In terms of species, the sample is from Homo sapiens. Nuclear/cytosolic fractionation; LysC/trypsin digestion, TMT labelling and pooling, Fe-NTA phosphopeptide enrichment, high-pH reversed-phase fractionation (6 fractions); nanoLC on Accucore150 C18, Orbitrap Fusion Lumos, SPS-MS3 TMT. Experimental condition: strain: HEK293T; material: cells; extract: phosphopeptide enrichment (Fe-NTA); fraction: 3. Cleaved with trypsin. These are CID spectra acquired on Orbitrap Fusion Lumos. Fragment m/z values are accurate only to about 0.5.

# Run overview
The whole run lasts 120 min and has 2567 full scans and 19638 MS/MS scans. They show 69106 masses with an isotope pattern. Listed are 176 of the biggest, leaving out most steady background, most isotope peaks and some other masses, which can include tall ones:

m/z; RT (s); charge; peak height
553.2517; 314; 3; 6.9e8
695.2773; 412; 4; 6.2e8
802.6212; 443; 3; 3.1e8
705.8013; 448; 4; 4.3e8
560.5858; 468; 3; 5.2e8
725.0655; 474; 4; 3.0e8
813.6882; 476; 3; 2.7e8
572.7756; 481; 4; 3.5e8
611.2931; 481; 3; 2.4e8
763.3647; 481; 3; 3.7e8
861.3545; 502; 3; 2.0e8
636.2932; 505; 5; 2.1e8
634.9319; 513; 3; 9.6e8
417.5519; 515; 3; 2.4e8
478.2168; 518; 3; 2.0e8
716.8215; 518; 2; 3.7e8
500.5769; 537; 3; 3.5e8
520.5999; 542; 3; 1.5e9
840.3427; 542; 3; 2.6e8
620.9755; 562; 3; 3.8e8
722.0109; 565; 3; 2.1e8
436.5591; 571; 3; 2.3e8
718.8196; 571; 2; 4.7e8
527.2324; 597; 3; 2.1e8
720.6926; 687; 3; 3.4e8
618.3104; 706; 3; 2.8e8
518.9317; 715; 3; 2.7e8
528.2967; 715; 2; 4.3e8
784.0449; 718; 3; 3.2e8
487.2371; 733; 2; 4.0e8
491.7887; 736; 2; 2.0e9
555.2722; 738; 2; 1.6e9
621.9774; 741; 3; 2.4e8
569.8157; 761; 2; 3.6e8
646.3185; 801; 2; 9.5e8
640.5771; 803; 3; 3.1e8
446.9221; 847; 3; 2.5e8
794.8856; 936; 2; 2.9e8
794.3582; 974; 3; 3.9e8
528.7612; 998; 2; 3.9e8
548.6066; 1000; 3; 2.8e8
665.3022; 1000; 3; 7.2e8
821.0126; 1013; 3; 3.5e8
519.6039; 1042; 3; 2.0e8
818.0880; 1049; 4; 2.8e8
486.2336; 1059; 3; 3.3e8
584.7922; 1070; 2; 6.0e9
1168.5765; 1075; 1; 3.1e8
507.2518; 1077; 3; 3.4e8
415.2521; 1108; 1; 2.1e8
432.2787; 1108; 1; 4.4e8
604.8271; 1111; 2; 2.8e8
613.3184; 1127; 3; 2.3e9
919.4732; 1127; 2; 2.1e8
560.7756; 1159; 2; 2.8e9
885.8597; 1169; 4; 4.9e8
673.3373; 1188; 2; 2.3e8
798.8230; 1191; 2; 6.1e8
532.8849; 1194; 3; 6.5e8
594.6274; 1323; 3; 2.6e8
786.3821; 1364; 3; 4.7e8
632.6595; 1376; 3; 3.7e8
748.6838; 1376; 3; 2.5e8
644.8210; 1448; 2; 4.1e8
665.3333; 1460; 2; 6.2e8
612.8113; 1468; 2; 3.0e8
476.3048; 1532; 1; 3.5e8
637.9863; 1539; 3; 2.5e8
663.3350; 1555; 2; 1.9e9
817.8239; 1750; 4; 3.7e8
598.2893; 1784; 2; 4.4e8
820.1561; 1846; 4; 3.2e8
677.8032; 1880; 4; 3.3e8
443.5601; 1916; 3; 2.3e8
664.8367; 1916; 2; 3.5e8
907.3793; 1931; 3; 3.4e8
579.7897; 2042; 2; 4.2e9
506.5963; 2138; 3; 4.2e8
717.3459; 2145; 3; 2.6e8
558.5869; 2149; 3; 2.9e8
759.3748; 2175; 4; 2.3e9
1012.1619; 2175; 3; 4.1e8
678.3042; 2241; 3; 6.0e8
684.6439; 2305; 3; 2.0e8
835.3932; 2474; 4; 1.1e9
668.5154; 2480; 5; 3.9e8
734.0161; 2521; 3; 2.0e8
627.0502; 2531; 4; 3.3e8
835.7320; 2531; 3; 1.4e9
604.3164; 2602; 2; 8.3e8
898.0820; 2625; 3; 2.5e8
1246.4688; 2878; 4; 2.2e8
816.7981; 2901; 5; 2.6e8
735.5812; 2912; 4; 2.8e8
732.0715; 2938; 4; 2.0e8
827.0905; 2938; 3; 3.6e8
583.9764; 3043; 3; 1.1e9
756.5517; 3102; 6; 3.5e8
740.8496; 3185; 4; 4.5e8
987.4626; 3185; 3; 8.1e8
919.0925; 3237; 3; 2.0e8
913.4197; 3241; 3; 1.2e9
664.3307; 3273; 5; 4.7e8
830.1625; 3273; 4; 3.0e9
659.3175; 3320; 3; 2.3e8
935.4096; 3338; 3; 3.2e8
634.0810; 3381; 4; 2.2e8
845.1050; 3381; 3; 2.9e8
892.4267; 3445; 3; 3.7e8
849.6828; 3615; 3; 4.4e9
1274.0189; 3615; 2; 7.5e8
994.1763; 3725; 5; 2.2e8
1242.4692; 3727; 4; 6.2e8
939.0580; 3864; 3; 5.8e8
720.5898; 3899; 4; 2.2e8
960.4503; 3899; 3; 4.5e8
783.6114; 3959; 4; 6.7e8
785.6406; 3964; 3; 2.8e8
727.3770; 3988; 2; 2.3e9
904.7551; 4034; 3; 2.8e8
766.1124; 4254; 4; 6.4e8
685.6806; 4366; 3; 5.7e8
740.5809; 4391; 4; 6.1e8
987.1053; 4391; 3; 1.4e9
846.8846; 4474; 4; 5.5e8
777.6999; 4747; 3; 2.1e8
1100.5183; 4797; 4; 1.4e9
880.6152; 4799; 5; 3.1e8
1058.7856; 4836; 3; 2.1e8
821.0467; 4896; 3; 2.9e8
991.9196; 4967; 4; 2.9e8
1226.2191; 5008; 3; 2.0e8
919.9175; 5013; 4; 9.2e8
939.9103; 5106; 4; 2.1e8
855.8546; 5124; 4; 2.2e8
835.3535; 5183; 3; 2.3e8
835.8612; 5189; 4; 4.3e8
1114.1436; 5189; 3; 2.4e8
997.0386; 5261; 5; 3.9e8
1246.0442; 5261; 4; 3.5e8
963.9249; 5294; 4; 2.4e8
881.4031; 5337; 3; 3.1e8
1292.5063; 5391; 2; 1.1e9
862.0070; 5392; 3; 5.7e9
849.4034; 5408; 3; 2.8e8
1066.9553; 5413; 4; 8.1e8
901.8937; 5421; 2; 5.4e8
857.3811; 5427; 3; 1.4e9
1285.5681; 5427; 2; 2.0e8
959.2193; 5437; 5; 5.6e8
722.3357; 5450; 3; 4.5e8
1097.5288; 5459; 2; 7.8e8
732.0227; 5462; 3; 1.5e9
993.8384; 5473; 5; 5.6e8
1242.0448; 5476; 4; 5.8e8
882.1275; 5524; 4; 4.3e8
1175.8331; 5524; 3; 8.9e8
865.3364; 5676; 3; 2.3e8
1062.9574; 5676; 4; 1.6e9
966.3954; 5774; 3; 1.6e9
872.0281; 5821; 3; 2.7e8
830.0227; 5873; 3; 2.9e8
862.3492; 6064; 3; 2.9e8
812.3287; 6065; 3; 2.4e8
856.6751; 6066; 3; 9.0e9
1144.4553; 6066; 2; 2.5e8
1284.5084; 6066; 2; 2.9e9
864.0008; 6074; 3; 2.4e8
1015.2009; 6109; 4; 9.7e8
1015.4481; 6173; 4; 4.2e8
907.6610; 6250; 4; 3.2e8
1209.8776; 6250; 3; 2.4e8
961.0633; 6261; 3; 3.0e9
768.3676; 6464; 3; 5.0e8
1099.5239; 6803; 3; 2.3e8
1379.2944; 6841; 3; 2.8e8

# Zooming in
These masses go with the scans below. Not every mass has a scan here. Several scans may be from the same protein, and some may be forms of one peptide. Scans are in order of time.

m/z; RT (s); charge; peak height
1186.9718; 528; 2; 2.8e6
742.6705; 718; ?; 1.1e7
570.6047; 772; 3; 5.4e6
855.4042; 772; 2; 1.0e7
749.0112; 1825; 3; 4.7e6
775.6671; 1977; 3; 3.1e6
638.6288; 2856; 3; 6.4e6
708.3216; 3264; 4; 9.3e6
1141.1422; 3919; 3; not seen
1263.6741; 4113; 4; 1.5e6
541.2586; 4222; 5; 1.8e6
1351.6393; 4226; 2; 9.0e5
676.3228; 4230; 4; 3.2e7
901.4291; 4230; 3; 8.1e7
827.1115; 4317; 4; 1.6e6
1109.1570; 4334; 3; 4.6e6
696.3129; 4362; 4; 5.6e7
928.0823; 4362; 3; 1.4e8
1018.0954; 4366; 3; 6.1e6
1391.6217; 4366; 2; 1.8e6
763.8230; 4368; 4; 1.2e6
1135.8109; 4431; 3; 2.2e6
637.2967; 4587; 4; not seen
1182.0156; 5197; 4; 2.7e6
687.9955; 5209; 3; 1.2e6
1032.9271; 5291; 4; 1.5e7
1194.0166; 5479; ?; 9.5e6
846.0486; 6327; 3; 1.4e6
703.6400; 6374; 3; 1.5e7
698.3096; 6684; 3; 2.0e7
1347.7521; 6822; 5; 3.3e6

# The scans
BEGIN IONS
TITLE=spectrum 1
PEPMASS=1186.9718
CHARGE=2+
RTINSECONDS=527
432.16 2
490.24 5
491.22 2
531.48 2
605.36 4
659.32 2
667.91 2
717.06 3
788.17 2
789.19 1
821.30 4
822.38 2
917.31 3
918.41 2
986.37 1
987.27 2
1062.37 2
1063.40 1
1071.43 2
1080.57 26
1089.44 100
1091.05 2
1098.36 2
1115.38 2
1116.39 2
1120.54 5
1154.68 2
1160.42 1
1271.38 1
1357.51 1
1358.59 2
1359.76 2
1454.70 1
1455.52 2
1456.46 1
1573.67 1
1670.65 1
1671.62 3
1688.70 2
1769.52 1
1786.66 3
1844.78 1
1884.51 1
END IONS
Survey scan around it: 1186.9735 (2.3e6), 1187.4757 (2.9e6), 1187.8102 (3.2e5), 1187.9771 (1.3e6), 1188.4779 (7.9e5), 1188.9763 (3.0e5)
Identified fragments:
| m/z | ion |
|---|---|
| 432.16 | b2 |
| 490.24 | y2 |
| 491.22 | y2 isotope |
| 605.36 | y3 |
| 821.30 | y5 |
| 822.38 | y5 isotope |
| 917.31 | b6 |
| 986.37 | b7-H3PO4 |
| 1062.37 | y8-H3PO4 |
| 1063.40 | y8-H3PO4 isotope |
| 1115.38 | b8-H3PO4 |
| 1358.59 | y10-H3PO4 |
| 1359.76 | y10-H3PO4 isotope |
| 1670.65 | b13-H3PO4 |
Best match: (tmt)-SDVQEES(ph)EGS(ph)DTDDNK(tmt), probability 0.75; else (tmt)-SDVQEES(ph)EGSDT(ph)DDNK(tmt), probability 0.15
Localization is not certain.
Source protein: Tyrosine-protein kinase BAZ1B (BAZ1B, Q9UIG0)

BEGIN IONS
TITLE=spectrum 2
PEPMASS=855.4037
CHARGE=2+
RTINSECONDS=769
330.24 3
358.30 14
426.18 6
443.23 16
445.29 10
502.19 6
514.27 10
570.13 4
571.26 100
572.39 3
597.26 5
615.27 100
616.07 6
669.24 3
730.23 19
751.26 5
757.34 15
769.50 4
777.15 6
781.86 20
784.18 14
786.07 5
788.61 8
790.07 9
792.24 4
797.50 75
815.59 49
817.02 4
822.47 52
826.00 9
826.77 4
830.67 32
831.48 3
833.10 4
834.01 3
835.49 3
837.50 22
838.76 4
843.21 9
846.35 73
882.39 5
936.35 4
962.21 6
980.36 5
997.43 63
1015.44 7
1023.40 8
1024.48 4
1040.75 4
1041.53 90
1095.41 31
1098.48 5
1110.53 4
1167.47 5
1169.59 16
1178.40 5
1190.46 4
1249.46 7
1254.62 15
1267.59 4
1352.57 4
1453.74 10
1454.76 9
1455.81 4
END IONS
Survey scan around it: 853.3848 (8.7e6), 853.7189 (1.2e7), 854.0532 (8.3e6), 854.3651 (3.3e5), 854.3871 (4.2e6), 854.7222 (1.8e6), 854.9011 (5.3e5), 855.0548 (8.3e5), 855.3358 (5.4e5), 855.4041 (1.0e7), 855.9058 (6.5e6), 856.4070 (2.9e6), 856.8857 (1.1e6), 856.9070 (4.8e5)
Identified fragments:
| m/z | ion |
|---|---|
| 330.24 | a1 |
| 358.30 | b1 |
| 426.18 | y4-NH3 |
| 443.23 | y4 |
| 445.29 | b2 |
| 502.19 | b3 |
| 514.27 | y5 |
| 571.26 | b4-H3PO4 |
| 572.39 | b4-H3PO4 isotope |
| 597.26 | y6-H2O |
| 615.27 | y6 |
| 669.24 | b4 |
| 730.23 | y7 |
| 769.50 | b6-H3PO4 |
| 846.35 | p-H2O(2+) |
| 882.39 | b7-H3PO4 |
| 980.36 | b7 |
| 997.43 | b8-H3PO4 |
| 1041.53 | y10 |
| 1095.41 | b8 |
| 1098.48 | b9-H3PO4 |
| 1110.53 | y11-H3PO4 |
| 1167.47 | y12-H3PO4 |
| 1169.59 | b10-H3PO4 |
| 1190.46 | y11-H2O |
| 1254.62 | y13-H3PO4 |
| 1267.59 | b10 |
| 1352.57 | y13 |
Best match: (tmt)-QSGS(ph)PTLDTAPNGR, probability 0.99
Source protein: Sodium-dependent neutral amino acid transporter B(0)AT2 (SLC6A15, Q9H2J7)

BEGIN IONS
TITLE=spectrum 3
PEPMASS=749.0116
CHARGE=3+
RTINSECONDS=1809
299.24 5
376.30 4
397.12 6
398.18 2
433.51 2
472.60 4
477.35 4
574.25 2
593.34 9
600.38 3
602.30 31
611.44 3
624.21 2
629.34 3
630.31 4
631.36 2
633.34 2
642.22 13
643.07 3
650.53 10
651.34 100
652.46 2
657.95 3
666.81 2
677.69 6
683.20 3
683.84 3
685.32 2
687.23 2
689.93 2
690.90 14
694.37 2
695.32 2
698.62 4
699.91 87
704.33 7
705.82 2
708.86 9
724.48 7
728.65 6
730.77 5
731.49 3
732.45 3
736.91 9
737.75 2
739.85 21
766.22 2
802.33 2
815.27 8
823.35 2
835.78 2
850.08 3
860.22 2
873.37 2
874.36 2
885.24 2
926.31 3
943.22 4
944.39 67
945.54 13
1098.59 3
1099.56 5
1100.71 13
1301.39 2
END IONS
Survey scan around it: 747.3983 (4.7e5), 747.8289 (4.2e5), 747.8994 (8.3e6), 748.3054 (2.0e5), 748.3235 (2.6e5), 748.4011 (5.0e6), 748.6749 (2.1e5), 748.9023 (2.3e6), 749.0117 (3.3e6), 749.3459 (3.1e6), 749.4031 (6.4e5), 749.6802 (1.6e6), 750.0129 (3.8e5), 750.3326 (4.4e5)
Identified fragments:
| m/z | ion |
|---|---|
| 376.30 | y1 |
| 477.35 | y2 |
| 600.38 | b4 |
| 602.30 | y10-H3PO4(2+) or y9(2+) |
| 642.22 | y10-H2O(2+) |
| 651.34 | y10(2+) |
| 687.23 | b5 |
| 730.77 | y13-H3PO4(2+) |
| 736.91 | b14(2+) |
| 815.27 | b7 |
| 835.78 | b16-H3PO4(2+) |
| 944.39 | b8 or y16(2+) |
| 1098.59 | b10 |
| 1301.39 | y10 |
Best match: (tmt)-AGLESGAEPGDGDSDT(ph)TK(tmt), probability 0.70; else (tmt)-AGLESGAEPGDGDS(ph)DTTK(tmt), probability 0.25
Localization is not certain.
Source protein: H/ACA ribonucleoprotein complex subunit DKC1 (DKC1, O60832)

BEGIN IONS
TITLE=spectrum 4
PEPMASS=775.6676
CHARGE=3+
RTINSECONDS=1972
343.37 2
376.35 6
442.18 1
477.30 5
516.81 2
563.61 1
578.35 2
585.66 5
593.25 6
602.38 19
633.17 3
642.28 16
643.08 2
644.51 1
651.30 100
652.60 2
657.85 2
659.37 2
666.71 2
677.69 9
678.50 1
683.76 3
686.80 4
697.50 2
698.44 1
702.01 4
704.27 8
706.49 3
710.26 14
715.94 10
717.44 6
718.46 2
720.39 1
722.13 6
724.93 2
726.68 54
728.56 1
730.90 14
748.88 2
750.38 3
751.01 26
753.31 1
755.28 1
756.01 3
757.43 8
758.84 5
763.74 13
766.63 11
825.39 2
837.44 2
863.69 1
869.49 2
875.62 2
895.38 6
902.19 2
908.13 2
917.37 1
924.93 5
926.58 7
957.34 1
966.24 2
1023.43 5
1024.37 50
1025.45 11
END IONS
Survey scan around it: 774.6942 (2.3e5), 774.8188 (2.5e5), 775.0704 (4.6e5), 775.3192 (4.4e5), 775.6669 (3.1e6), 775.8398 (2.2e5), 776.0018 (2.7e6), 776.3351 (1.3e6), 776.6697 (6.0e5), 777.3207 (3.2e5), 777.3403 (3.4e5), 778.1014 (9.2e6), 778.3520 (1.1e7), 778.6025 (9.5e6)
Identified fragments:
| m/z | ion |
|---|---|
| 376.35 | y1 |
| 477.30 | y2 |
| 578.35 | y3 |
| 602.38 | y10-H3PO4(2+) |
| 642.28 | y10-H2O(2+) |
| 651.30 | y10(2+) |
| 715.94 | y11(2+) |
| 730.90 | y13-H3PO4(2+) |
| 751.01 | y12(2+) |
| 825.39 | b15-H3PO4(2+) |
| 895.38 | b7 |
| 924.93 | b16(2+) |
| 1023.43 | b9-H3PO4 |
| 1024.37 | b8 |
| 1025.45 | b8 isotope |
Best match: (tmt)-AGLES(ph)GAEPGDGDS(ph)DTTK(tmt), probability 0.95
Source protein: H/ACA ribonucleoprotein complex subunit DKC1 (DKC1, O60832)

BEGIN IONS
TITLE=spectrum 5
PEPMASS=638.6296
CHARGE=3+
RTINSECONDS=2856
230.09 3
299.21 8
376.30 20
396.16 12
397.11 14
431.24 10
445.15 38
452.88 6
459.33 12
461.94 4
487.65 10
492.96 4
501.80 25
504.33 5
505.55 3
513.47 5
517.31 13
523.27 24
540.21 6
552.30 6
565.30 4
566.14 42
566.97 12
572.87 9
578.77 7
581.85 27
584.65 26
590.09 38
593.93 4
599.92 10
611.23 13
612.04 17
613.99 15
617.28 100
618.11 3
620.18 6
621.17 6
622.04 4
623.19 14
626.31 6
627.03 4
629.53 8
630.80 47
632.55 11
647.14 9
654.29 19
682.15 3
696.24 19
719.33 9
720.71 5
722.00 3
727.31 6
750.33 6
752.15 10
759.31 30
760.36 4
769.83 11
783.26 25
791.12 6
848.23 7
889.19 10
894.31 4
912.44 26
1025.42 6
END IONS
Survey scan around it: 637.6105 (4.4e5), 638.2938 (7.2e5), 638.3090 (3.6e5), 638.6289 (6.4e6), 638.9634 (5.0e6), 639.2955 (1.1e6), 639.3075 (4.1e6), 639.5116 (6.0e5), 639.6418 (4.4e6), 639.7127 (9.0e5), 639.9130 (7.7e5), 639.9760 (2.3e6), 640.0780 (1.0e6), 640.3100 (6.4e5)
Identified fragments:
| m/z | ion |
|---|---|
| 376.30 | y1 |
| 396.16 | b2-H3PO4 or b5-H3PO4(2+) |
| 397.11 | b1 |
| 431.24 | y8(3+) |
| 445.15 | b5(2+) |
| 452.88 | b6-H3PO4(2+) |
| 501.80 | b6(2+) |
| 517.31 | b7-H3PO4(2+) |
| 523.27 | y2 |
| 566.14 | b7(2+) |
| 572.87 | y7-H2O(2+) |
| 581.85 | y7(2+) or b8-H3PO4(2+) |
| 623.19 | b3 |
| 630.80 | b8(2+) |
| 632.55 | p-H2O(3+) |
| 654.29 | y3 or b4-H3PO4 |
| 696.24 | b9(2+) |
| 720.71 | b10-H3PO4(2+) |
| 750.33 | y10-H2O(2+) |
| 752.15 | b4 |
| 759.31 | y10(2+) |
| 769.83 | b10(2+) |
| 783.26 | y4 |
| 889.19 | b5 |
| 912.44 | y5 |
| 1025.42 | y6 |
Best match: (tmt)-S(ph)PEEHLEEMM(ox)K(tmt), probability 0.99
Source protein: Tyrosine-protein kinase BAZ1B (BAZ1B, Q9UIG0)

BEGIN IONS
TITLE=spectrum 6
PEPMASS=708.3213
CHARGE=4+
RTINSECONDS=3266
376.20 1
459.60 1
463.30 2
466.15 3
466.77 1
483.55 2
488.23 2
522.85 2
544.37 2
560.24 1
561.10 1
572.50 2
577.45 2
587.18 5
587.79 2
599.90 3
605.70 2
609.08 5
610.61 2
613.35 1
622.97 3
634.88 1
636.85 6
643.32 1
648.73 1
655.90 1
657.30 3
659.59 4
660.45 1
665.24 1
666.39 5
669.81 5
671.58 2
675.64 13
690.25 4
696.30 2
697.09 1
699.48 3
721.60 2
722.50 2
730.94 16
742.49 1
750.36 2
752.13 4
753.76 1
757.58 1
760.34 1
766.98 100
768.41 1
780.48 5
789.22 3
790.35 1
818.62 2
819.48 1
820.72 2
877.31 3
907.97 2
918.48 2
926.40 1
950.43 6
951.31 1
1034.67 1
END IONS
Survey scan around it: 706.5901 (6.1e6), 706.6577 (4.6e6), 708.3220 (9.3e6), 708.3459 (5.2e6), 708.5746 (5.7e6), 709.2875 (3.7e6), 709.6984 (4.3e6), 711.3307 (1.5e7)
Identified fragments:
| m/z | ion |
|---|---|
| 577.45 | y3 |
| 636.85 | b10-H3PO4(2+) |
| 675.64 | y15-H2O(3+) or y15-NH3(3+) |
| 730.94 | y10(2+) |
| 780.48 | y11(2+) |
Best match: (tmt)-DTDVEEGS(ph)EVEDERPAWNSK(tmt), probability 0.99
Source protein: Sodium-dependent neutral amino acid transporter B(0)AT2 (SLC6A15, Q9H2J7)

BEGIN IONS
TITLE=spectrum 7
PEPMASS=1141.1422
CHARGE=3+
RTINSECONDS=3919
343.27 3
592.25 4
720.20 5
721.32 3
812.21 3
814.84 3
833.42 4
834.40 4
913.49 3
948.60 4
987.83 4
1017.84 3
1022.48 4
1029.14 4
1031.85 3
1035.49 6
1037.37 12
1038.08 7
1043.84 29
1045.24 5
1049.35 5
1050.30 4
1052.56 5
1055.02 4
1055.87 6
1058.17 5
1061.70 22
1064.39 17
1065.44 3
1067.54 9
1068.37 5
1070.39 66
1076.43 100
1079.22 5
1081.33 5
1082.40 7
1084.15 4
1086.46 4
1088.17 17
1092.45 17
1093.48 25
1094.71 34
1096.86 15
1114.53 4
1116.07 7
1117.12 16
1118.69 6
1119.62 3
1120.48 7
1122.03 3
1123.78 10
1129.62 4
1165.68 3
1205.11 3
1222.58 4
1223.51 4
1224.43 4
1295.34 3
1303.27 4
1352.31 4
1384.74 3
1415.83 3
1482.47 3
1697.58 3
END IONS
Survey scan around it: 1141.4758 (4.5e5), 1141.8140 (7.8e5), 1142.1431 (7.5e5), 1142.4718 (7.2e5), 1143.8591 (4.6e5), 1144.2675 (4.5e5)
Identified fragments:
| m/z | ion |
|---|---|
| 343.27 | b1 |
| 592.25 | y3 |
| 833.42 | y5 |
| 913.49 | b13-H3PO4(2+) |
| 948.60 | b6 |
| 1093.48 | y7 |
| 1096.86 | y15(2+) |
| 1116.07 | b16-H3PO4(2+) |
| 1222.58 | y8 |
| 1415.83 | b20(2+) |
Best match: (tmt)-LPQQDHTT(ph)T(ph)TDS(ph)EM(ox)EEPYLQESK(tmt), probability 0.15; else (tmt)-LPQQDHTT(ph)TT(ph)DS(ph)EM(ox)EEPYLQESK(tmt), probability 0.15; else (tmt)-LPQQDHTTT(ph)T(ph)DS(ph)EM(ox)EEPYLQESK(tmt), probability 0.15; else (tmt)-LPQQDHT(ph)T(ph)TTDS(ph)EM(ox)EEPYLQESK(tmt), probability 0.10; else something else, probability 0.45
Localization is not certain.
Source protein: Polyhomeotic-like protein 2 (PHC2, Q8IXK0), if the peptide is right

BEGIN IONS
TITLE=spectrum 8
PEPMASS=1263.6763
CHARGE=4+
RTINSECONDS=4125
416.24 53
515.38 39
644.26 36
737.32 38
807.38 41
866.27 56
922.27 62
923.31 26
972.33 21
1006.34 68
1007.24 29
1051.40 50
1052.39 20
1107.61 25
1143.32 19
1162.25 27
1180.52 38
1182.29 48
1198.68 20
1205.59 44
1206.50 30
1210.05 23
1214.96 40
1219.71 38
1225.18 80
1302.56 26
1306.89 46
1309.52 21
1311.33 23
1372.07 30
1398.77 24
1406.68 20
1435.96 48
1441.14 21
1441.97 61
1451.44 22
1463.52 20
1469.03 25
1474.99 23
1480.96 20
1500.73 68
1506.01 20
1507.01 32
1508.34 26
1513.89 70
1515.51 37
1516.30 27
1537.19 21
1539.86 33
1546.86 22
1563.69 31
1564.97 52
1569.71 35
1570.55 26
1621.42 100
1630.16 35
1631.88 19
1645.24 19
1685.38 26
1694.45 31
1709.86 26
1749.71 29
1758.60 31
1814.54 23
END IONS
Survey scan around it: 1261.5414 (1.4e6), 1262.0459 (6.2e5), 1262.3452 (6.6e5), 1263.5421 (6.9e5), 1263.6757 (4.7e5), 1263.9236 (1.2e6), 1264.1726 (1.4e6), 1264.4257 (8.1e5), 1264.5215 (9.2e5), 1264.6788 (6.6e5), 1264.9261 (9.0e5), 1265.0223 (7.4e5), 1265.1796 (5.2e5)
Identified fragments:
| m/z | ion |
|---|---|
| 416.24 | y4 |
| 515.38 | y5 |
| 644.26 | y6 |
| 737.32 | b4 |
| 807.38 | y7 |
| 866.27 | b5 |
| 922.27 | y8 |
| 923.31 | y8 isotope |
| 972.33 | b14-H3PO4(2+) |
| 1006.34 | b7-H3PO4 |
| 1007.24 | b7-H3PO4 isotope |
| 1051.40 | y9 |
| 1052.39 | y9 isotope |
| 1180.52 | y10 |
| 1302.56 | b9-H3PO4 |
| 1306.89 | b19-H3PO4(2+) |
| 1309.52 | y11 |
| 1435.96 | b21-H3PO4(2+) |
| 1441.97 | y23(2+) |
| 1500.73 | b22-H3PO4(2+) |
| 1506.01 | y24(2+) |
| 1515.51 | b10 |
| 1563.69 | y25(2+) |
| 1564.97 | b23-H3PO4(2+) |
| 1621.42 | y26(2+) |
| 1685.38 | y27(2+) |
| 1694.45 | b25-H3PO4(2+) |
| 1758.60 | b26-H3PO4(2+) |
Best match: (tmt)-NYTEES(ph)AS(ph)EDS(ph)EDDES(ph)DEEEEEEEEEEEEEDYEVAGLR, probability 0.75; else something else, probability 0.25
Source protein: Tyrosine-protein kinase BAZ1B (BAZ1B, Q9UIG0), if the peptide is right

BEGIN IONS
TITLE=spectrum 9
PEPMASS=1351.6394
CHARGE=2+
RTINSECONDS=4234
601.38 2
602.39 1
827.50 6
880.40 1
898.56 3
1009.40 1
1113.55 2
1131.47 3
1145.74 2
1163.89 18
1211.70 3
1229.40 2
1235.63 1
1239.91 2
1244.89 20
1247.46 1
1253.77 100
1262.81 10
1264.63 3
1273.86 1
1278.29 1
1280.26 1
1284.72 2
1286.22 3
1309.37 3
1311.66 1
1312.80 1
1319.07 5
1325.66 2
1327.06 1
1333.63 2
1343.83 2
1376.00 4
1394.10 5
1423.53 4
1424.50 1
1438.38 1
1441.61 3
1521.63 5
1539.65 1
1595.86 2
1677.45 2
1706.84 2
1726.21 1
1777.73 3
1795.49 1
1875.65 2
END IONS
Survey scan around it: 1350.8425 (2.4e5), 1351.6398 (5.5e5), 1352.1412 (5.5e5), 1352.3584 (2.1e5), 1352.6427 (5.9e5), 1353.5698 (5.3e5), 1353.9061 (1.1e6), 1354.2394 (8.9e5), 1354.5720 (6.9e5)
Identified fragments:
| m/z | ion |
|---|---|
| 827.50 | y5 |
| 880.40 | b5-H3PO4 |
| 898.56 | y6 |
| 1009.40 | b6-H3PO4 |
| 1145.74 | y9-H2O |
| 1163.89 | y9 or b18(2+) |
| 1264.63 | y10 |
| 1309.37 | b8 |
| 1441.61 | b10-H3PO4 |
| 1521.63 | b10-H2O |
| 1706.84 | y14-H2O |
| 1777.73 | b14-H3PO4 |
| 1875.65 | b14 |
Best match: (tmt)-RES(ph)ES(ph)ESDETPPAAPQLIK(tmt), probability 0.85; else something else, probability 0.15
Source protein: H/ACA ribonucleoprotein complex subunit DKC1 (DKC1, O60832)

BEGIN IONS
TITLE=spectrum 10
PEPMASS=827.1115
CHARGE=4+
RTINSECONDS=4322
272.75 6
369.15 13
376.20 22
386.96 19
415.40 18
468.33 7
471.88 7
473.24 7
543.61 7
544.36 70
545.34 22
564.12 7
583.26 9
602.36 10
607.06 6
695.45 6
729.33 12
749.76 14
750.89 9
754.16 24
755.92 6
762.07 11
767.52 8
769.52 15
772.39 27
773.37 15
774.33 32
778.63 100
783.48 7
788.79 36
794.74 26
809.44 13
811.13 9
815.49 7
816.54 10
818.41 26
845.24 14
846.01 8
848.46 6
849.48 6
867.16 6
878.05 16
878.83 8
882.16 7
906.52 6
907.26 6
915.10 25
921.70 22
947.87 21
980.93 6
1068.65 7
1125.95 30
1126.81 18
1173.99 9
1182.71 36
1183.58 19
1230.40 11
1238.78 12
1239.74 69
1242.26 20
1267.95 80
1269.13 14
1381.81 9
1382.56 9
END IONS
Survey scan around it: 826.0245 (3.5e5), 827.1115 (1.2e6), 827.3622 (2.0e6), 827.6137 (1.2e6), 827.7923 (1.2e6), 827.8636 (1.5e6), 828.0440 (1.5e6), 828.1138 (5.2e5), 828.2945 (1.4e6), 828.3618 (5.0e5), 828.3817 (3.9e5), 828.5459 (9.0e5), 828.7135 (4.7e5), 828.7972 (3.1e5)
Identified fragments:
| m/z | ion |
|---|---|
| 272.75 | y3(2+) |
| 376.20 | y1 |
| 386.96 | y5(2+) |
| 415.40 | y6(2+) or a2 |
| 471.88 | y7(2+) |
| 544.36 | y3 |
| 545.34 | y3 isotope |
| 607.06 | b9(2+) |
| 749.76 | b12-H3PO4(2+) |
| 772.39 | y5 or y12(2+) |
| 809.44 | b6-H2O |
| 882.16 | b13(2+) |
| 947.87 | y15-H3PO4(2+) |
| 1068.65 | b16(2+) |
| 1125.95 | b17(2+) |
| 1182.71 | b18(2+) |
| 1238.78 | b19(2+) |
| 1239.74 | y19(2+) |
| 1267.95 | b20(2+) or y21-H3PO4(2+) |
| 1381.81 | b22(2+) |
Best match: (tmt)-GRDDPGQQETDS(ph)S(ph)EDEDIIGPMPAK(tmt), probability 0.65; else (tmt)-GRDDPGQQET(ph)DSS(ph)EDEDIIGPMPAK(tmt), probability 0.20; else (tmt)-GRDDPGQQET(ph)DS(ph)SEDEDIIGPMPAK(tmt), probability 0.15
Localization is not certain.
Source protein: GPALPP motifs-containing protein 1 (GPALPP1, Q8IXQ4)

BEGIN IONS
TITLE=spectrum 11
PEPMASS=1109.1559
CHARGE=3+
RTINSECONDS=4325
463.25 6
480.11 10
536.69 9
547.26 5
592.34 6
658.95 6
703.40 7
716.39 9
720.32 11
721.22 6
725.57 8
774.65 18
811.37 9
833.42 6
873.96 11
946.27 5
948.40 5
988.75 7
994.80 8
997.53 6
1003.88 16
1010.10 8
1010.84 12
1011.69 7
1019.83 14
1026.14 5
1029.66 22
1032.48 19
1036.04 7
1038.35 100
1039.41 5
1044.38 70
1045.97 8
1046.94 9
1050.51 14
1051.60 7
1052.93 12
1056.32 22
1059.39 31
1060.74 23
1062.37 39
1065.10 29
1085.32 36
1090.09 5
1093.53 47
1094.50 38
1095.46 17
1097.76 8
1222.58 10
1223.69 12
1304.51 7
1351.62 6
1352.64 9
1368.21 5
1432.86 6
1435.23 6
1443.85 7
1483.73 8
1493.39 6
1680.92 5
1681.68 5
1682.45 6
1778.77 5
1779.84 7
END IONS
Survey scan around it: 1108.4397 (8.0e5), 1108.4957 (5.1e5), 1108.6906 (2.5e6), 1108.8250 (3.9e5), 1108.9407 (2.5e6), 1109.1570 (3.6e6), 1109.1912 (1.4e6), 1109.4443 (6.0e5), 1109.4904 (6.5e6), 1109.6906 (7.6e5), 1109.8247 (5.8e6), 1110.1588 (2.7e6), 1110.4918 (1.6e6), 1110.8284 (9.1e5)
Identified fragments:
| m/z | ion |
|---|---|
| 463.25 | y2 |
| 547.26 | y7(2+) |
| 592.34 | y3 |
| 703.40 | y4-NH3 |
| 720.32 | y4 |
| 721.22 | y4 isotope |
| 725.57 | b11-H3PO4(2+) |
| 774.65 | b11(2+) |
| 811.37 | b5 |
| 833.42 | y5 |
| 948.40 | b6 |
| 1003.88 | b15-H3PO4(2+) |
| 1032.48 | b7-NH3 |
| 1090.09 | y16-H3PO4(2+) |
| 1093.53 | y7 |
| 1094.50 | y7 isotope |
| 1222.58 | y8 |
| 1351.62 | y9 |
| 1680.92 | y12-H3PO4 |
| 1778.77 | y12 |
| 1779.84 | y12 isotope |
Best match: (tmt)-LPQQDHTTT(ph)TDS(ph)EMEEPYLQESK(tmt), probability 0.35; else (tmt)-LPQQDHTTTT(ph)DS(ph)EMEEPYLQESK(tmt), probability 0.30; else (tmt)-LPQQDHTT(ph)TTDS(ph)EMEEPYLQESK(tmt), probability 0.15; else (tmt)-LPQQDHT(ph)TTTDS(ph)EMEEPYLQESK(tmt), probability 0.10
Localization is not certain.
Source protein: Polyhomeotic-like protein 2 (PHC2, Q8IXK0)

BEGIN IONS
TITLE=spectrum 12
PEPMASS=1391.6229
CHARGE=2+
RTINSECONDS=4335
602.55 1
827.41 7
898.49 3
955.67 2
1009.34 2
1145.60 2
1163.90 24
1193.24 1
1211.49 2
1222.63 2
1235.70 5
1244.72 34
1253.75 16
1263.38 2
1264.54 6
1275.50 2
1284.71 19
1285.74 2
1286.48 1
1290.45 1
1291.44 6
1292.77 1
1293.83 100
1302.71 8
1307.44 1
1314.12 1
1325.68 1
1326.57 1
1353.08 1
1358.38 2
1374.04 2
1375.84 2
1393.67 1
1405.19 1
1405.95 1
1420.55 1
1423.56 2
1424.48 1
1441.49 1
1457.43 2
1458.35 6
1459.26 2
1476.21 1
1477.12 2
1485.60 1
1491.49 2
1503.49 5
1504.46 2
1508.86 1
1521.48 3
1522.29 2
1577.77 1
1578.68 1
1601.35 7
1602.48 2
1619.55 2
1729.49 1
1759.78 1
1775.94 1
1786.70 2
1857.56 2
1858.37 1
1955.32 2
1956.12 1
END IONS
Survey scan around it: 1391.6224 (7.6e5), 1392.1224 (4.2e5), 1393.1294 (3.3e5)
Compared with scan 9, this peptide measures about 79.97 Da heavier. Shared peaks include that scan's y5, y6 and y10. Moved by the same mass: that scan's b14 to 1955.32.
Identified fragments:
| m/z | ion |
|---|---|
| 827.41 | y5 |
| 898.49 | y6 |
| 1009.34 | b6-H3PO4 |
| 1145.60 | y9-H2O |
| 1163.90 | y9 |
| 1264.54 | y10 |
| 1291.44 | b8-H3PO4 |
| 1375.84 | y11-H2O |
| 1521.48 | b10-H3PO4 |
| 1522.29 | b10-H3PO4 isotope |
| 1577.77 | y13-H3PO4 |
| 1578.68 | y13-H3PO4 isotope |
| 1601.35 | b10-H2O |
| 1857.56 | b14-H3PO4 |
| 1858.37 | b14-H3PO4 isotope |
| 1955.32 | b14 |
| 1956.12 | b14 isotope |
Best match: (tmt)-RES(ph)ES(ph)ES(ph)DETPPAAPQLIK(tmt), probability 0.80; else something else, probability 0.20
Source protein: H/ACA ribonucleoprotein complex subunit DKC1 (DKC1, O60832), if the peptide is right

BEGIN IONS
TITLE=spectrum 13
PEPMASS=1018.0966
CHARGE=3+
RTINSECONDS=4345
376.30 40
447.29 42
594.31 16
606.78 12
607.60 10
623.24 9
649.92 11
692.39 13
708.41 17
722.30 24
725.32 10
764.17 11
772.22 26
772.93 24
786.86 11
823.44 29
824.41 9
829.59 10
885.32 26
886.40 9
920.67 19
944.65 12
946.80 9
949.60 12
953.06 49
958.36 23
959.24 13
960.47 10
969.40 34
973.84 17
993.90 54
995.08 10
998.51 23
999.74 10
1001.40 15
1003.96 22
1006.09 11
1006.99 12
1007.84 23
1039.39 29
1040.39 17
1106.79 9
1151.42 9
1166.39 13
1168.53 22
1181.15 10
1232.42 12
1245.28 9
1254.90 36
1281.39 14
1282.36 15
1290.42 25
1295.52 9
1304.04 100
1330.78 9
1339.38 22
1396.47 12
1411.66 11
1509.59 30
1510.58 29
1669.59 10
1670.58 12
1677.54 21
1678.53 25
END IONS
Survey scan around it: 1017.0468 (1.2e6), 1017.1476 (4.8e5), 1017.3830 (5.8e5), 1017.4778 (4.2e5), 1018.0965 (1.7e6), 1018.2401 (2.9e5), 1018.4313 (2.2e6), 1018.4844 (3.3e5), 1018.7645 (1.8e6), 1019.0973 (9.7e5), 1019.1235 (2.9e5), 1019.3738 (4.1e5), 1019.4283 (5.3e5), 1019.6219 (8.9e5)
Identified fragments:
| m/z | ion |
|---|---|
| 376.30 | y1 |
| 447.29 | y2 |
| 594.31 | y3 |
| 623.24 | b3 |
| 692.39 | y10(2+) |
| 708.41 | y4 |
| 722.30 | b4 |
| 772.22 | y11(2+) |
| 823.44 | y5 |
| 824.41 | y5 isotope |
| 885.32 | b5 |
| 958.36 | b14-H3PO4(2+) |
| 998.51 | b14-H2O(2+) |
| 1001.40 | y15(2+) |
| 1007.84 | b14(2+) |
| 1039.39 | y7 |
| 1040.39 | y7 isotope |
| 1166.39 | y17(2+) or y18-H3PO4(2+) |
| 1168.53 | y8 |
| 1181.15 | b18-H3PO4(2+) |
| 1254.90 | b19-H3PO4(2+) |
| 1281.39 | b8 |
| 1396.47 | b9 |
| 1411.66 | b10-H3PO4 |
| 1509.59 | b10 |
| 1510.58 | b10 isotope |
| 1669.59 | b11 |
| 1670.58 | b11 isotope |
Best match: (tmt)-DYDVYS(ph)DNDIC(cam)SQESEDNFAK(tmt), probability 0.99
Source protein: Zinc finger CCCH domain-containing protein 8 (ZC3H8, Q8N5P1)

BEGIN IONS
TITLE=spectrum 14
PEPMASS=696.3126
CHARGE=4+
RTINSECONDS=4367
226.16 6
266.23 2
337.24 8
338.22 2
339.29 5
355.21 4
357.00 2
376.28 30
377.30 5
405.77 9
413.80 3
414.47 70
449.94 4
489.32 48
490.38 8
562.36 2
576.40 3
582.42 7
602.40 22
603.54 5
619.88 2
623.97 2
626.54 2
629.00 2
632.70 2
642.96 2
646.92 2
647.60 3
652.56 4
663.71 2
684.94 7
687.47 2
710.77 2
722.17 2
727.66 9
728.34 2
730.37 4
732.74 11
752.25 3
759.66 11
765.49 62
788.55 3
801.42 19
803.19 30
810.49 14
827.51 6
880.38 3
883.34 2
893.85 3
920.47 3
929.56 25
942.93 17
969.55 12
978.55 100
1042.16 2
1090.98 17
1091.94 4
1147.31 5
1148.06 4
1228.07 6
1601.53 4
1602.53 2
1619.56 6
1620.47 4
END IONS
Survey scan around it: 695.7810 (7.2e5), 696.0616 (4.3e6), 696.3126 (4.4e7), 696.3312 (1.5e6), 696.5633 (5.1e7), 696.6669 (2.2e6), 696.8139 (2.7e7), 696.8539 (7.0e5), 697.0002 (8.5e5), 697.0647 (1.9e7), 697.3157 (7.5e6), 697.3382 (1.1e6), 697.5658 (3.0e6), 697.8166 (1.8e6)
Identified fragments:
| m/z | ion |
|---|---|
| 376.28 | y1 |
| 377.30 | y1 isotope |
| 414.47 | y5(2+) |
| 449.94 | y6(2+) |
| 489.32 | y2 |
| 490.38 | y2 isotope |
| 582.42 | y9(2+) |
| 602.40 | y3 |
| 603.54 | y3 isotope |
| 710.77 | b9-H3PO4(2+) |
| 730.37 | y4 |
| 759.66 | b9(2+) |
| 801.42 | b10-H2O(2+) |
| 810.49 | y5-NH3 or b10(2+) |
| 827.51 | y5 |
| 880.38 | b5-H3PO4 |
| 893.85 | b13-H3PO4(2+) |
| 929.56 | b14-H3PO4(2+) |
| 942.93 | b13(2+) |
| 969.55 | y7 |
| 978.55 | b14(2+) |
| 1090.98 | b16(2+) |
| 1147.31 | b17(2+) |
| 1601.53 | b10-H2O |
| 1602.53 | b10-H2O isotope |
| 1619.56 | b10 |
| 1620.47 | b10 isotope |
Best match: (tmt)-RES(ph)ES(ph)ES(ph)DETPPAAPQLIK(tmt), probability 0.85; else something else, probability 0.15
Source protein: H/ACA ribonucleoprotein complex subunit DKC1 (DKC1, O60832)

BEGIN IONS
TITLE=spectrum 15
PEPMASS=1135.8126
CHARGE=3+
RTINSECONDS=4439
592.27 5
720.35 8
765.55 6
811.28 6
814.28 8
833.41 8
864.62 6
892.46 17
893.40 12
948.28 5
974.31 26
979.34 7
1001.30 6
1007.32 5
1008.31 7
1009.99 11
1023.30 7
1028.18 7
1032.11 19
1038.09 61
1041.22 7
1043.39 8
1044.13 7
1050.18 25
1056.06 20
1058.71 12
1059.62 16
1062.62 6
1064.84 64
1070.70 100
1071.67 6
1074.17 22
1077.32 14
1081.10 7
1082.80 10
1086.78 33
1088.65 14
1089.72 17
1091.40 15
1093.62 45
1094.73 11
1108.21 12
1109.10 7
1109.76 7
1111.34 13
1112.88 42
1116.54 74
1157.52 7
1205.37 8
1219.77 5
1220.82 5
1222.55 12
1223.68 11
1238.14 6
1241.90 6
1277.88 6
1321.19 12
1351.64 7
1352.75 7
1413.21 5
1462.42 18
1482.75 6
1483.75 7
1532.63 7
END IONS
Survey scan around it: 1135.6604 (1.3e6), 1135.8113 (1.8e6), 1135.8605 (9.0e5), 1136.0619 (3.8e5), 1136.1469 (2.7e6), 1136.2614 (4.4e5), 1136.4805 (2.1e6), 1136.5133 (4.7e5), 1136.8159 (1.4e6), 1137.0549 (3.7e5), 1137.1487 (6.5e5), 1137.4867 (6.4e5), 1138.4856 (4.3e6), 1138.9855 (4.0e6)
Identified fragments:
| m/z | ion |
|---|---|
| 592.27 | y3 |
| 720.35 | y4 |
| 765.55 | b11-H3PO4(2+) |
| 811.28 | b5 |
| 814.28 | b11(2+) |
| 833.41 | y5 |
| 1043.39 | b15-H3PO4(2+) |
| 1088.65 | y15(2+) |
| 1093.62 | y7 |
| 1094.73 | y7 isotope |
| 1108.21 | b16-H3PO4(2+) |
| 1205.37 | b17(2+) |
| 1222.55 | y8 |
| 1223.68 | y8 isotope |
| 1238.14 | b18-H3PO4(2+) |
| 1351.64 | y9 |
| 1352.75 | y9 isotope |
| 1482.75 | y10 |
Best match: (tmt)-LPQQDHT(ph)TT(ph)TDS(ph)EMEEPYLQESK(tmt), probability 0.15; else (tmt)-LPQQDHT(ph)TTT(ph)DS(ph)EMEEPYLQESK(tmt), probability 0.15; else (tmt)-LPQQDHT(ph)T(ph)TTDS(ph)EMEEPYLQESK(tmt), probability 0.15; else (tmt)-LPQQDHTT(ph)TT(ph)DS(ph)EMEEPYLQESK(tmt), probability 0.15; else something else, probability 0.40
Localization is not certain.
Source protein: Polyhomeotic-like protein 2 (PHC2, Q8IXK0), if the peptide is right

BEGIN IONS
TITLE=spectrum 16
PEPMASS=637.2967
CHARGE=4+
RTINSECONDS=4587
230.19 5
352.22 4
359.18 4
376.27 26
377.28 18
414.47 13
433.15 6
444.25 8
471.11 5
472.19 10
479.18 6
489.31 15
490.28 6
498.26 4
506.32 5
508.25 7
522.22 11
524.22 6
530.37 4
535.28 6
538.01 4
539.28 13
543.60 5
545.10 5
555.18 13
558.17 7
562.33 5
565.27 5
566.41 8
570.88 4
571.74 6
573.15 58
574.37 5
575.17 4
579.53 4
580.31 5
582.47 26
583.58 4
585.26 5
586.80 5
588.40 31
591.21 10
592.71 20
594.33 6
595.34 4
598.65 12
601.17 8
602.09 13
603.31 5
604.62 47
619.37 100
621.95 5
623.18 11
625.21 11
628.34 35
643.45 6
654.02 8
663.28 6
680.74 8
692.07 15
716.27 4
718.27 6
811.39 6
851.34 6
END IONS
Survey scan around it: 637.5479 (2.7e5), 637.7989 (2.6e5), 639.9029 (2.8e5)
Identified fragments:
| m/z | ion |
|---|---|
| 376.27 | y1 |
| 414.47 | y5(2+) |
| 489.31 | y2 |
| 490.28 | y2 isotope |
| 582.47 | y9(2+) |
| 692.07 | b10-H3PO4(2+) or b9(2+) |
Best match: (tmt)-ESES(ph)ES(ph)DETPPAAPQLIK(tmt), probability 0.40; else (tmt)-ES(ph)ES(ph)ESDETPPAAPQLIK(tmt), probability 0.15; else (tmt)-ES(ph)ESES(ph)DETPPAAPQLIK(tmt), probability 0.15; else (tmt)-ESESES(ph)DET(ph)PPAAPQLIK(tmt), probability 0.10; else something else, probability 0.20
Localization is not certain.
Source protein: H/ACA ribonucleoprotein complex subunit DKC1 (DKC1, O60832), if the peptide is right

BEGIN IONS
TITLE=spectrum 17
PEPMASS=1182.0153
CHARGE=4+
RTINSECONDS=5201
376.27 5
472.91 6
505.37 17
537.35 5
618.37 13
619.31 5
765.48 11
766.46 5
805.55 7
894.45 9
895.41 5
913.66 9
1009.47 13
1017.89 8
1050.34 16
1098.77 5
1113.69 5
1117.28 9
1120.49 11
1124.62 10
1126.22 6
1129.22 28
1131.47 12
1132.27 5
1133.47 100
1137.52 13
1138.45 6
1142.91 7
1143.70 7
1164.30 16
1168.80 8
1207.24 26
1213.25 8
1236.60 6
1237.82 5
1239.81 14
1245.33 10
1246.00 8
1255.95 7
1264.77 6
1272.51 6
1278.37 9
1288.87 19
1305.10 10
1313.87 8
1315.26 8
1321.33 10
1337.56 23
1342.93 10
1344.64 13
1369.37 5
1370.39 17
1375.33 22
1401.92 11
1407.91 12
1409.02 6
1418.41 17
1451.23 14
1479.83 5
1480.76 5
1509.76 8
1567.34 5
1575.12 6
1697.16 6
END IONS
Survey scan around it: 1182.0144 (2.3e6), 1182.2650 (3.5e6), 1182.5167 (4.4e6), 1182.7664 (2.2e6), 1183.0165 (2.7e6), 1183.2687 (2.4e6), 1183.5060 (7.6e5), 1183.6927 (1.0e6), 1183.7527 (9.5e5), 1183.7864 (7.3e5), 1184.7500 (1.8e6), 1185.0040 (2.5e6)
Identified fragments:
| m/z | ion |
|---|---|
| 376.27 | y1 |
| 472.91 | b6(2+) |
| 505.37 | y2 or y6(2+) |
| 537.35 | b7(2+) |
| 618.37 | y3 |
| 619.31 | y3 isotope |
| 765.48 | y4 |
| 766.46 | y4 isotope |
| 894.45 | y5 |
| 895.41 | y5 isotope |
| 1009.47 | y6 |
| 1050.34 | b24-H3PO4(3+) or y16(2+) |
| 1120.49 | y7-NH3 |
| 1137.52 | y7 |
| 1138.45 | y7 isotope |
| 1207.24 | b17-H3PO4(2+) |
| 1236.60 | y8 |
| 1239.81 | b28(3+) |
| 1245.33 | b29-H3PO4(3+) |
| 1255.95 | b17(2+) |
| 1264.77 | b18-H3PO4(2+) |
| 1407.91 | b32(3+) |
| 1418.41 | y32(3+) |
| 1479.83 | y10 |
| 1480.76 | y10 isotope |
| 1575.12 | b24-H3PO4(2+) |
Best match: (tmt)-RSDVQEES(ph)EGS(ph)DTDDNK(tmt)DSAAFEDNEVQDEFLEK(tmt), probability 0.30; else (tmt)-RS(ph)DVQEESEGS(ph)DTDDNK(tmt)DSAAFEDNEVQDEFLEK(tmt), probability 0.20; else (tmt)-RS(ph)DVQEES(ph)EGSDTDDNK(tmt)DSAAFEDNEVQDEFLEK(tmt), probability 0.15; else (tmt)-RSDVQEESEGS(ph)DT(ph)DDNK(tmt)DSAAFEDNEVQDEFLEK(tmt), probability 0.10; else something else, probability 0.25
Localization is not certain.
Source protein: Tyrosine-protein kinase BAZ1B (BAZ1B, Q9UIG0), if the peptide is right

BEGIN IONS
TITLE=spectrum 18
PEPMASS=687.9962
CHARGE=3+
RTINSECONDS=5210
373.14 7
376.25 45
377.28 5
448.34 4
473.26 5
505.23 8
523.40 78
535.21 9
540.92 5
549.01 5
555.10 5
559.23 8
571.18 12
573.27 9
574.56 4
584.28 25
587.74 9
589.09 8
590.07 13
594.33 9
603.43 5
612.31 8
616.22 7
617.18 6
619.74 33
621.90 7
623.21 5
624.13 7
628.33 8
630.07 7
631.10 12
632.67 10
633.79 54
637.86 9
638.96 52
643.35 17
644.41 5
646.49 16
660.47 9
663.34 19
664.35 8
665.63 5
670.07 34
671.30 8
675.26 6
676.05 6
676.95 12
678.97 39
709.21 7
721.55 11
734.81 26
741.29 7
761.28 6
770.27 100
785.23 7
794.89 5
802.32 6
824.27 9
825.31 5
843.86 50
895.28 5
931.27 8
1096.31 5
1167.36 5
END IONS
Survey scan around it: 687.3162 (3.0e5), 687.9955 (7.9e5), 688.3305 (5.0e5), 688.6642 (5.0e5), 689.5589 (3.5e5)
Identified fragments:
| m/z | ion |
|---|---|
| 376.25 | y1 |
| 377.28 | y1 isotope |
| 448.34 | y6(2+) |
| 505.23 | y2-H2O |
| 523.40 | y2 |
| 535.21 | b8-H3PO4(2+) |
| 571.18 | b3 or b9-H3PO4(2+) |
| 584.28 | b8(2+) |
| 594.33 | y3 |
| 619.74 | b9(2+) |
| 628.33 | b10-H3PO4(2+) |
| 709.21 | y4 |
| 721.55 | b12-H3PO4(2+) |
| 734.81 | b11(2+) |
| 770.27 | b12(2+) |
| 794.89 | b13-H3PO4(2+) |
| 824.27 | y5 |
| 825.31 | y5 isotope |
| 843.86 | b13(2+) |
| 895.28 | y6 |
| 1096.31 | b7 |
| 1167.36 | b8 |
Best match: (tmt)-DLLS(ph)NEDAADDAFK(tmt), probability 0.90
Source protein: Sodium-dependent neutral amino acid transporter B(0)AT2 (SLC6A15, Q9H2J7)

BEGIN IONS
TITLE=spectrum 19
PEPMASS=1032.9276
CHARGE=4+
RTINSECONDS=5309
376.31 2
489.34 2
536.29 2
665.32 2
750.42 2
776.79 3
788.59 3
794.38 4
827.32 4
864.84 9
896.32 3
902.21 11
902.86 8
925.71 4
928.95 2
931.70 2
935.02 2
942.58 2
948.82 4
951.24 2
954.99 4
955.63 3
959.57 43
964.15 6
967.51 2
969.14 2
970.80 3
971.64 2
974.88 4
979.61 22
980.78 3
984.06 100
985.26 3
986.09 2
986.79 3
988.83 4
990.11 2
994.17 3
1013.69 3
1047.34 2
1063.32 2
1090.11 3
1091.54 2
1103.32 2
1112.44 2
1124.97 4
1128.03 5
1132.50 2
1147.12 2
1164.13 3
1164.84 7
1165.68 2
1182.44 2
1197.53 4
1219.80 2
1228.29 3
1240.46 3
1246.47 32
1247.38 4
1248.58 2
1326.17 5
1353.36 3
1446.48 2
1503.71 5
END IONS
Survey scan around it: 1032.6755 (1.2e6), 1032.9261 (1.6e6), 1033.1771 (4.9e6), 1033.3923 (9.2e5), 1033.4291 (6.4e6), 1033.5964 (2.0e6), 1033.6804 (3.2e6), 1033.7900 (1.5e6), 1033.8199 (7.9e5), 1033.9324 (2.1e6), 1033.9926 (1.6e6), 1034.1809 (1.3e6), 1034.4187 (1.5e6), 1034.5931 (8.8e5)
Identified fragments:
| m/z | ion |
|---|---|
| 376.31 | y1 |
| 665.32 | y3 |
| 959.57 | b6 |
| 990.11 | b16-H3PO4(2+) |
| 1091.54 | y16-H3PO4(2+) |
| 1240.46 | y7-NH3 |
| 1246.47 | y8-H3PO4 |
| 1247.38 | y8-H3PO4 isotope |
Best match: (tmt)-QS(ph)VTSFPDADAFHHQVHDDDLLSS(ph)S(ph)EEEC(cam)K(tmt), probability 0.20; else (tmt)-QS(ph)VTSFPDADAFHHQVHDDDLLS(ph)S(ph)SEEEC(cam)K(tmt), probability 0.10; else (tmt)-QSVTS(ph)FPDADAFHHQVHDDDLLSS(ph)S(ph)EEEC(cam)K(tmt), probability 0.10; else (tmt)-QS(ph)VTSFPDADAFHHQVHDDDLLS(ph)SS(ph)EEEC(cam)K(tmt), probability 0.10; else something else, probability 0.50
Localization is not certain.
Source protein: Emerin (EMD, P50402), if the peptide is right

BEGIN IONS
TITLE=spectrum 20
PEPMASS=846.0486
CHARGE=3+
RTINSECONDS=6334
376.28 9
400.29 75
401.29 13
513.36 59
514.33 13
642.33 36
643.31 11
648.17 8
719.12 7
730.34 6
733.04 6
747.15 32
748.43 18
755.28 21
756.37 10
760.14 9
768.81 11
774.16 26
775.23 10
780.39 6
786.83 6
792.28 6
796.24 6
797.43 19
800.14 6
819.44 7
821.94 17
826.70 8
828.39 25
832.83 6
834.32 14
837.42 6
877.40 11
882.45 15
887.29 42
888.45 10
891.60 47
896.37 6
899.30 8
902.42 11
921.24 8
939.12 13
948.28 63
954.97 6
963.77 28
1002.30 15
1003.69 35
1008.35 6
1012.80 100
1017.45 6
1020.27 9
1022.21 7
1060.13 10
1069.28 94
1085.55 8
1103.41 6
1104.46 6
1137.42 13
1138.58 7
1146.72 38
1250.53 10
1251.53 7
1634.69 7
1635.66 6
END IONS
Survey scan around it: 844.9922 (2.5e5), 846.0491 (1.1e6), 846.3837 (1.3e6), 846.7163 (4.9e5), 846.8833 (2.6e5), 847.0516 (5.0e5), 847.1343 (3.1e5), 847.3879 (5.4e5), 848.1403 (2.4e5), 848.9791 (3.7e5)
Identified fragments:
| m/z | ion |
|---|---|
| 400.29 | y4 |
| 401.29 | y4 isotope |
| 513.36 | y5 |
| 514.33 | y5 isotope |
| 642.33 | y6 |
| 643.31 | y6 isotope |
| 755.28 | y7 |
| 756.37 | y7 isotope |
| 760.14 | b11(2+) |
| 768.81 | b12-H3PO4(2+) |
| 774.16 | b4 |
| 775.23 | b4 isotope |
| 887.29 | b5 |
| 888.45 | b5 isotope |
| 891.60 | b13(2+) |
| 899.30 | b14-H3PO4(2+) |
| 902.42 | y8 |
| 939.12 | b14-H2O(2+) |
| 948.28 | b14(2+) |
| 963.77 | b15-H3PO4(2+) |
| 1002.30 | b6 |
| 1003.69 | b15-H2O(2+) |
| 1012.80 | b15(2+) |
| 1017.45 | y9 |
| 1020.27 | b16-H3PO4(2+) |
| 1060.13 | b16-H2O(2+) |
| 1069.28 | b16(2+) |
| 1085.55 | b7-H2O |
| 1103.41 | b7 |
| 1137.42 | b18-H2O(2+) or b18-NH3(2+) |
| 1634.69 | b12 |
| 1635.66 | b12 isotope |
Best match: (tmt)-S(ph)FTEIDTGDDEDFLELPGAR, probability 0.55; else (tmt)-SFT(ph)EIDTGDDEDFLELPGAR, probability 0.45
Localization is not certain.
Source protein: Potassium voltage-gated channel subfamily B member 2 (KCNB2, Q92953)

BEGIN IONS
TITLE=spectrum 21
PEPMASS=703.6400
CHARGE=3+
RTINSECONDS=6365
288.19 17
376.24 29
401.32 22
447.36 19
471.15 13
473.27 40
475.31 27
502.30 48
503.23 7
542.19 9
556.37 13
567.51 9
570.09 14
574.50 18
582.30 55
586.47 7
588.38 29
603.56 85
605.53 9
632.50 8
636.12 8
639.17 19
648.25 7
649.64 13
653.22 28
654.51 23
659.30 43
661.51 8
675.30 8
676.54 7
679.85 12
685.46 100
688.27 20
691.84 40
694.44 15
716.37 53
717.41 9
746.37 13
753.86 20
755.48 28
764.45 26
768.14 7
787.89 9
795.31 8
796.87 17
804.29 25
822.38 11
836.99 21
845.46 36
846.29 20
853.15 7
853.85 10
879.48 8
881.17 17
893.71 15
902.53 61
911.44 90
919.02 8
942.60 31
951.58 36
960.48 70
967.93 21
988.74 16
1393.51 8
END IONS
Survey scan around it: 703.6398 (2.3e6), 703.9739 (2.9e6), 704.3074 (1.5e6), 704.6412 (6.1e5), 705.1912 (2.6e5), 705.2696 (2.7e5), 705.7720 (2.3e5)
Identified fragments:
| m/z | ion |
|---|---|
| 288.19 | y2 |
| 401.32 | y3 |
| 502.30 | y4 |
| 503.23 | y4 isotope |
| 582.30 | b9(2+) |
| 586.47 | y5-NH3 |
| 603.56 | y5 |
| 636.12 | b5-NH3 |
| 648.25 | b11-H3PO4(2+) |
| 653.22 | b5 |
| 679.85 | y12-H3PO4(2+) |
| 688.27 | b11-H2O(2+) |
| 716.37 | y6 |
| 717.41 | y6 isotope |
| 753.86 | b12(2+) |
| 755.48 | b13-H3PO4(2+) or y13-H2O(2+) |
| 764.45 | y13(2+) |
| 768.14 | b6 |
| 795.31 | b13-H2O(2+) |
| 796.87 | y14-H3PO4(2+) |
| 804.29 | b13(2+) |
| 836.99 | y14-H2O(2+) |
| 845.46 | y7 |
| 846.29 | y7 isotope |
| 902.53 | b15-H2O(2+) |
| 911.44 | b15(2+) |
| 919.02 | b16-H3PO4(2+) |
| 951.58 | y16-H2O(2+) |
| 960.48 | y16(2+) |
| 967.93 | b16(2+) |
| 1393.51 | b11 |
Best match: (ac)-M(ox)DNYADLS(ph)DTELTTLLR, probability 0.80; else (ac)-M(ox)DNYADLSDT(ph)ELTTLLR, probability 0.20
Localization is not certain.
Source protein: Emerin (EMD, P50402)

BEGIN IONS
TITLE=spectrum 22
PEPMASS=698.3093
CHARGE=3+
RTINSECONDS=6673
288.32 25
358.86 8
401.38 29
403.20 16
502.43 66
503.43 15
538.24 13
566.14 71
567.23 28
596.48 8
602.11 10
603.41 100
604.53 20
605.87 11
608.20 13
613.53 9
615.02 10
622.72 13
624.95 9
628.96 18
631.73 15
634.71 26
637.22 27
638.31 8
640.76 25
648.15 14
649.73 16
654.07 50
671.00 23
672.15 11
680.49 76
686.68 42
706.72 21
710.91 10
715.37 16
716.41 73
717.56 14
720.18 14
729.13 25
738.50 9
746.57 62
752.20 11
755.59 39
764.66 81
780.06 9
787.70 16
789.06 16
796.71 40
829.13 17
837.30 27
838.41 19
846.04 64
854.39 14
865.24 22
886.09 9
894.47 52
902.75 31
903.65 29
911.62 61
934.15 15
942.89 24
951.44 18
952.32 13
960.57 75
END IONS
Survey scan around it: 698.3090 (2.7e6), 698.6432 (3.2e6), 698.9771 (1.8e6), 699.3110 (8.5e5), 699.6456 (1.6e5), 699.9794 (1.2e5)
Identified fragments:
| m/z | ion |
|---|---|
| 288.32 | y2 |
| 358.86 | y6(2+) |
| 401.38 | y3 |
| 403.20 | b3 |
| 502.43 | y4 |
| 503.43 | y4 isotope |
| 566.14 | b4 |
| 567.23 | b4 isotope |
| 603.41 | y5 |
| 604.53 | y5 isotope |
| 615.02 | y10(2+) |
| 624.95 | b10(2+) |
| 637.22 | b5 |
| 638.31 | b5 isotope |
| 716.41 | y6 |
| 717.56 | y6 isotope |
| 729.13 | y12(2+) |
| 752.20 | b6 |
| 764.66 | y13(2+) |
| 796.71 | b13(2+) |
| 846.04 | y14(2+) |
| 854.39 | b15-H3PO4(2+) or y15-H3PO4(2+) |
| 865.24 | b7 |
| 902.75 | y15(2+) |
| 960.57 | y16(2+) |
Best match: (ac)-MDNYADLSDT(ph)ELTTLLR, probability 0.75; else (ac)-MDNYADLS(ph)DTELTTLLR, probability 0.25
Localization is not certain.
Source protein: Emerin (EMD, P50402)

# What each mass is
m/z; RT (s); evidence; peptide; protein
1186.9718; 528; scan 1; (tmt)-SDVQEES(ph)EGS(ph)DTDDNK(tmt) (site uncertain); BAZ1B
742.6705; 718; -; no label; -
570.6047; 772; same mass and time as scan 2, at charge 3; (tmt)-QSGS(ph)PTLDTAPNGR; SLC6A15
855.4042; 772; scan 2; (tmt)-QSGS(ph)PTLDTAPNGR; SLC6A15
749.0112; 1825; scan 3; (tmt)-AGLESGAEPGDGDSDT(ph)TK(tmt) (site uncertain); DKC1
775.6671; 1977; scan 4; (tmt)-AGLES(ph)GAEPGDGDS(ph)DTTK(tmt); DKC1
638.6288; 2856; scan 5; (tmt)-S(ph)PEEHLEEMM(ox)K(tmt); BAZ1B
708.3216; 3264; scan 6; (tmt)-DTDVEEGS(ph)EVEDERPAWNSK(tmt); SLC6A15
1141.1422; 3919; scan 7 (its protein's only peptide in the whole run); (tmt)-LPQQDHTT(ph)T(ph)TDS(ph)EM(ox)EEPYLQESK(tmt) (only a guess); PHC2, if the peptide is right (rests on one peptide)
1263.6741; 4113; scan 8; (tmt)-NYTEES(ph)AS(ph)EDS(ph)EDDES(ph)DEEEEEEEEEEEEEDYEVAGLR (uncertain); BAZ1B, if the peptide is right
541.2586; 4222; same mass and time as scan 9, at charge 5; (tmt)-RES(ph)ES(ph)ESDETPPAAPQLIK(tmt); DKC1
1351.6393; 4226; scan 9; (tmt)-RES(ph)ES(ph)ESDETPPAAPQLIK(tmt); DKC1
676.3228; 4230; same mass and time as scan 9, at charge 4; (tmt)-RES(ph)ES(ph)ESDETPPAAPQLIK(tmt); DKC1
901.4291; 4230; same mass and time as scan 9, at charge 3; (tmt)-RES(ph)ES(ph)ESDETPPAAPQLIK(tmt); DKC1
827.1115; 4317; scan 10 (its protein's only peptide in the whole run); (tmt)-GRDDPGQQETDS(ph)S(ph)EDEDIIGPMPAK(tmt) (site uncertain); GPALPP1 (rests on one peptide)
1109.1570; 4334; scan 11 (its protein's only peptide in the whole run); (tmt)-LPQQDHTTT(ph)TDS(ph)EMEEPYLQESK(tmt) (site uncertain); PHC2 (rests on one peptide)
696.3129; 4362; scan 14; (tmt)-RES(ph)ES(ph)ES(ph)DETPPAAPQLIK(tmt); DKC1
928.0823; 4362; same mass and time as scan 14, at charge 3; (tmt)-RES(ph)ES(ph)ES(ph)DETPPAAPQLIK(tmt); DKC1
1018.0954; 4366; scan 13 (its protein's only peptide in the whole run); (tmt)-DYDVYS(ph)DNDIC(cam)SQESEDNFAK(tmt); ZC3H8 (rests on one peptide)
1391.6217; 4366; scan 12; (tmt)-RES(ph)ES(ph)ES(ph)DETPPAAPQLIK(tmt) (uncertain); DKC1, if the peptide is right
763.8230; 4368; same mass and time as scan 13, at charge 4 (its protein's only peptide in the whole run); (tmt)-DYDVYS(ph)DNDIC(cam)SQESEDNFAK(tmt); ZC3H8 (rests on one peptide)
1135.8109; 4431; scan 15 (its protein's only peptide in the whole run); (tmt)-LPQQDHT(ph)TT(ph)TDS(ph)EMEEPYLQESK(tmt) (only a guess); PHC2, if the peptide is right (rests on one peptide)
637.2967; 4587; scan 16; (tmt)-ESES(ph)ES(ph)DETPPAAPQLIK(tmt) (only a guess); DKC1, if the peptide is right
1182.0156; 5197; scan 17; (tmt)-RSDVQEES(ph)EGS(ph)DTDDNK(tmt)DSAAFEDNEVQDEFLEK(tmt) (only a guess); BAZ1B, if the peptide is right
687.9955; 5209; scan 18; (tmt)-DLLS(ph)NEDAADDAFK(tmt); SLC6A15
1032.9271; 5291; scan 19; (tmt)-QS(ph)VTSFPDADAFHHQVHDDDLLSS(ph)S(ph)EEEC(cam)K(tmt) (only a guess); EMD, if the peptide is right
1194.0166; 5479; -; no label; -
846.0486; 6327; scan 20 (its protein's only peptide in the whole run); (tmt)-S(ph)FTEIDTGDDEDFLELPGAR (site uncertain); KCNB2 (rests on one peptide)
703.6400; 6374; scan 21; (ac)-M(ox)DNYADLS(ph)DTELTTLLR (site uncertain); EMD
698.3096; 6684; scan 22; (ac)-MDNYADLSDT(ph)ELTTLLR (site uncertain); EMD
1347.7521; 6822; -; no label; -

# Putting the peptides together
- Scans 1 and 5: 2 peptides of Tyrosine-protein kinase BAZ1B (BAZ1B, Q9UIG0). These scans cover residues 361-371 and 699-714 of its 1483 residues. Scans 8 and 17 may belong here too.
- Scans 2, 6 and 18: 3 peptides of Sodium-dependent neutral amino acid transporter B(0)AT2 (SLC6A15, Q9H2J7). These scans cover residues 22-35, 48-67 and 698-711 of its 730 residues.
- Scans 3, 4, 9 and 14: 2 peptides of H/ACA ribonucleoprotein complex subunit DKC1 (DKC1, O60832). These scans cover residues 449-467 and 481-498 of its 514 residues. Scans 12 and 16 may belong here too.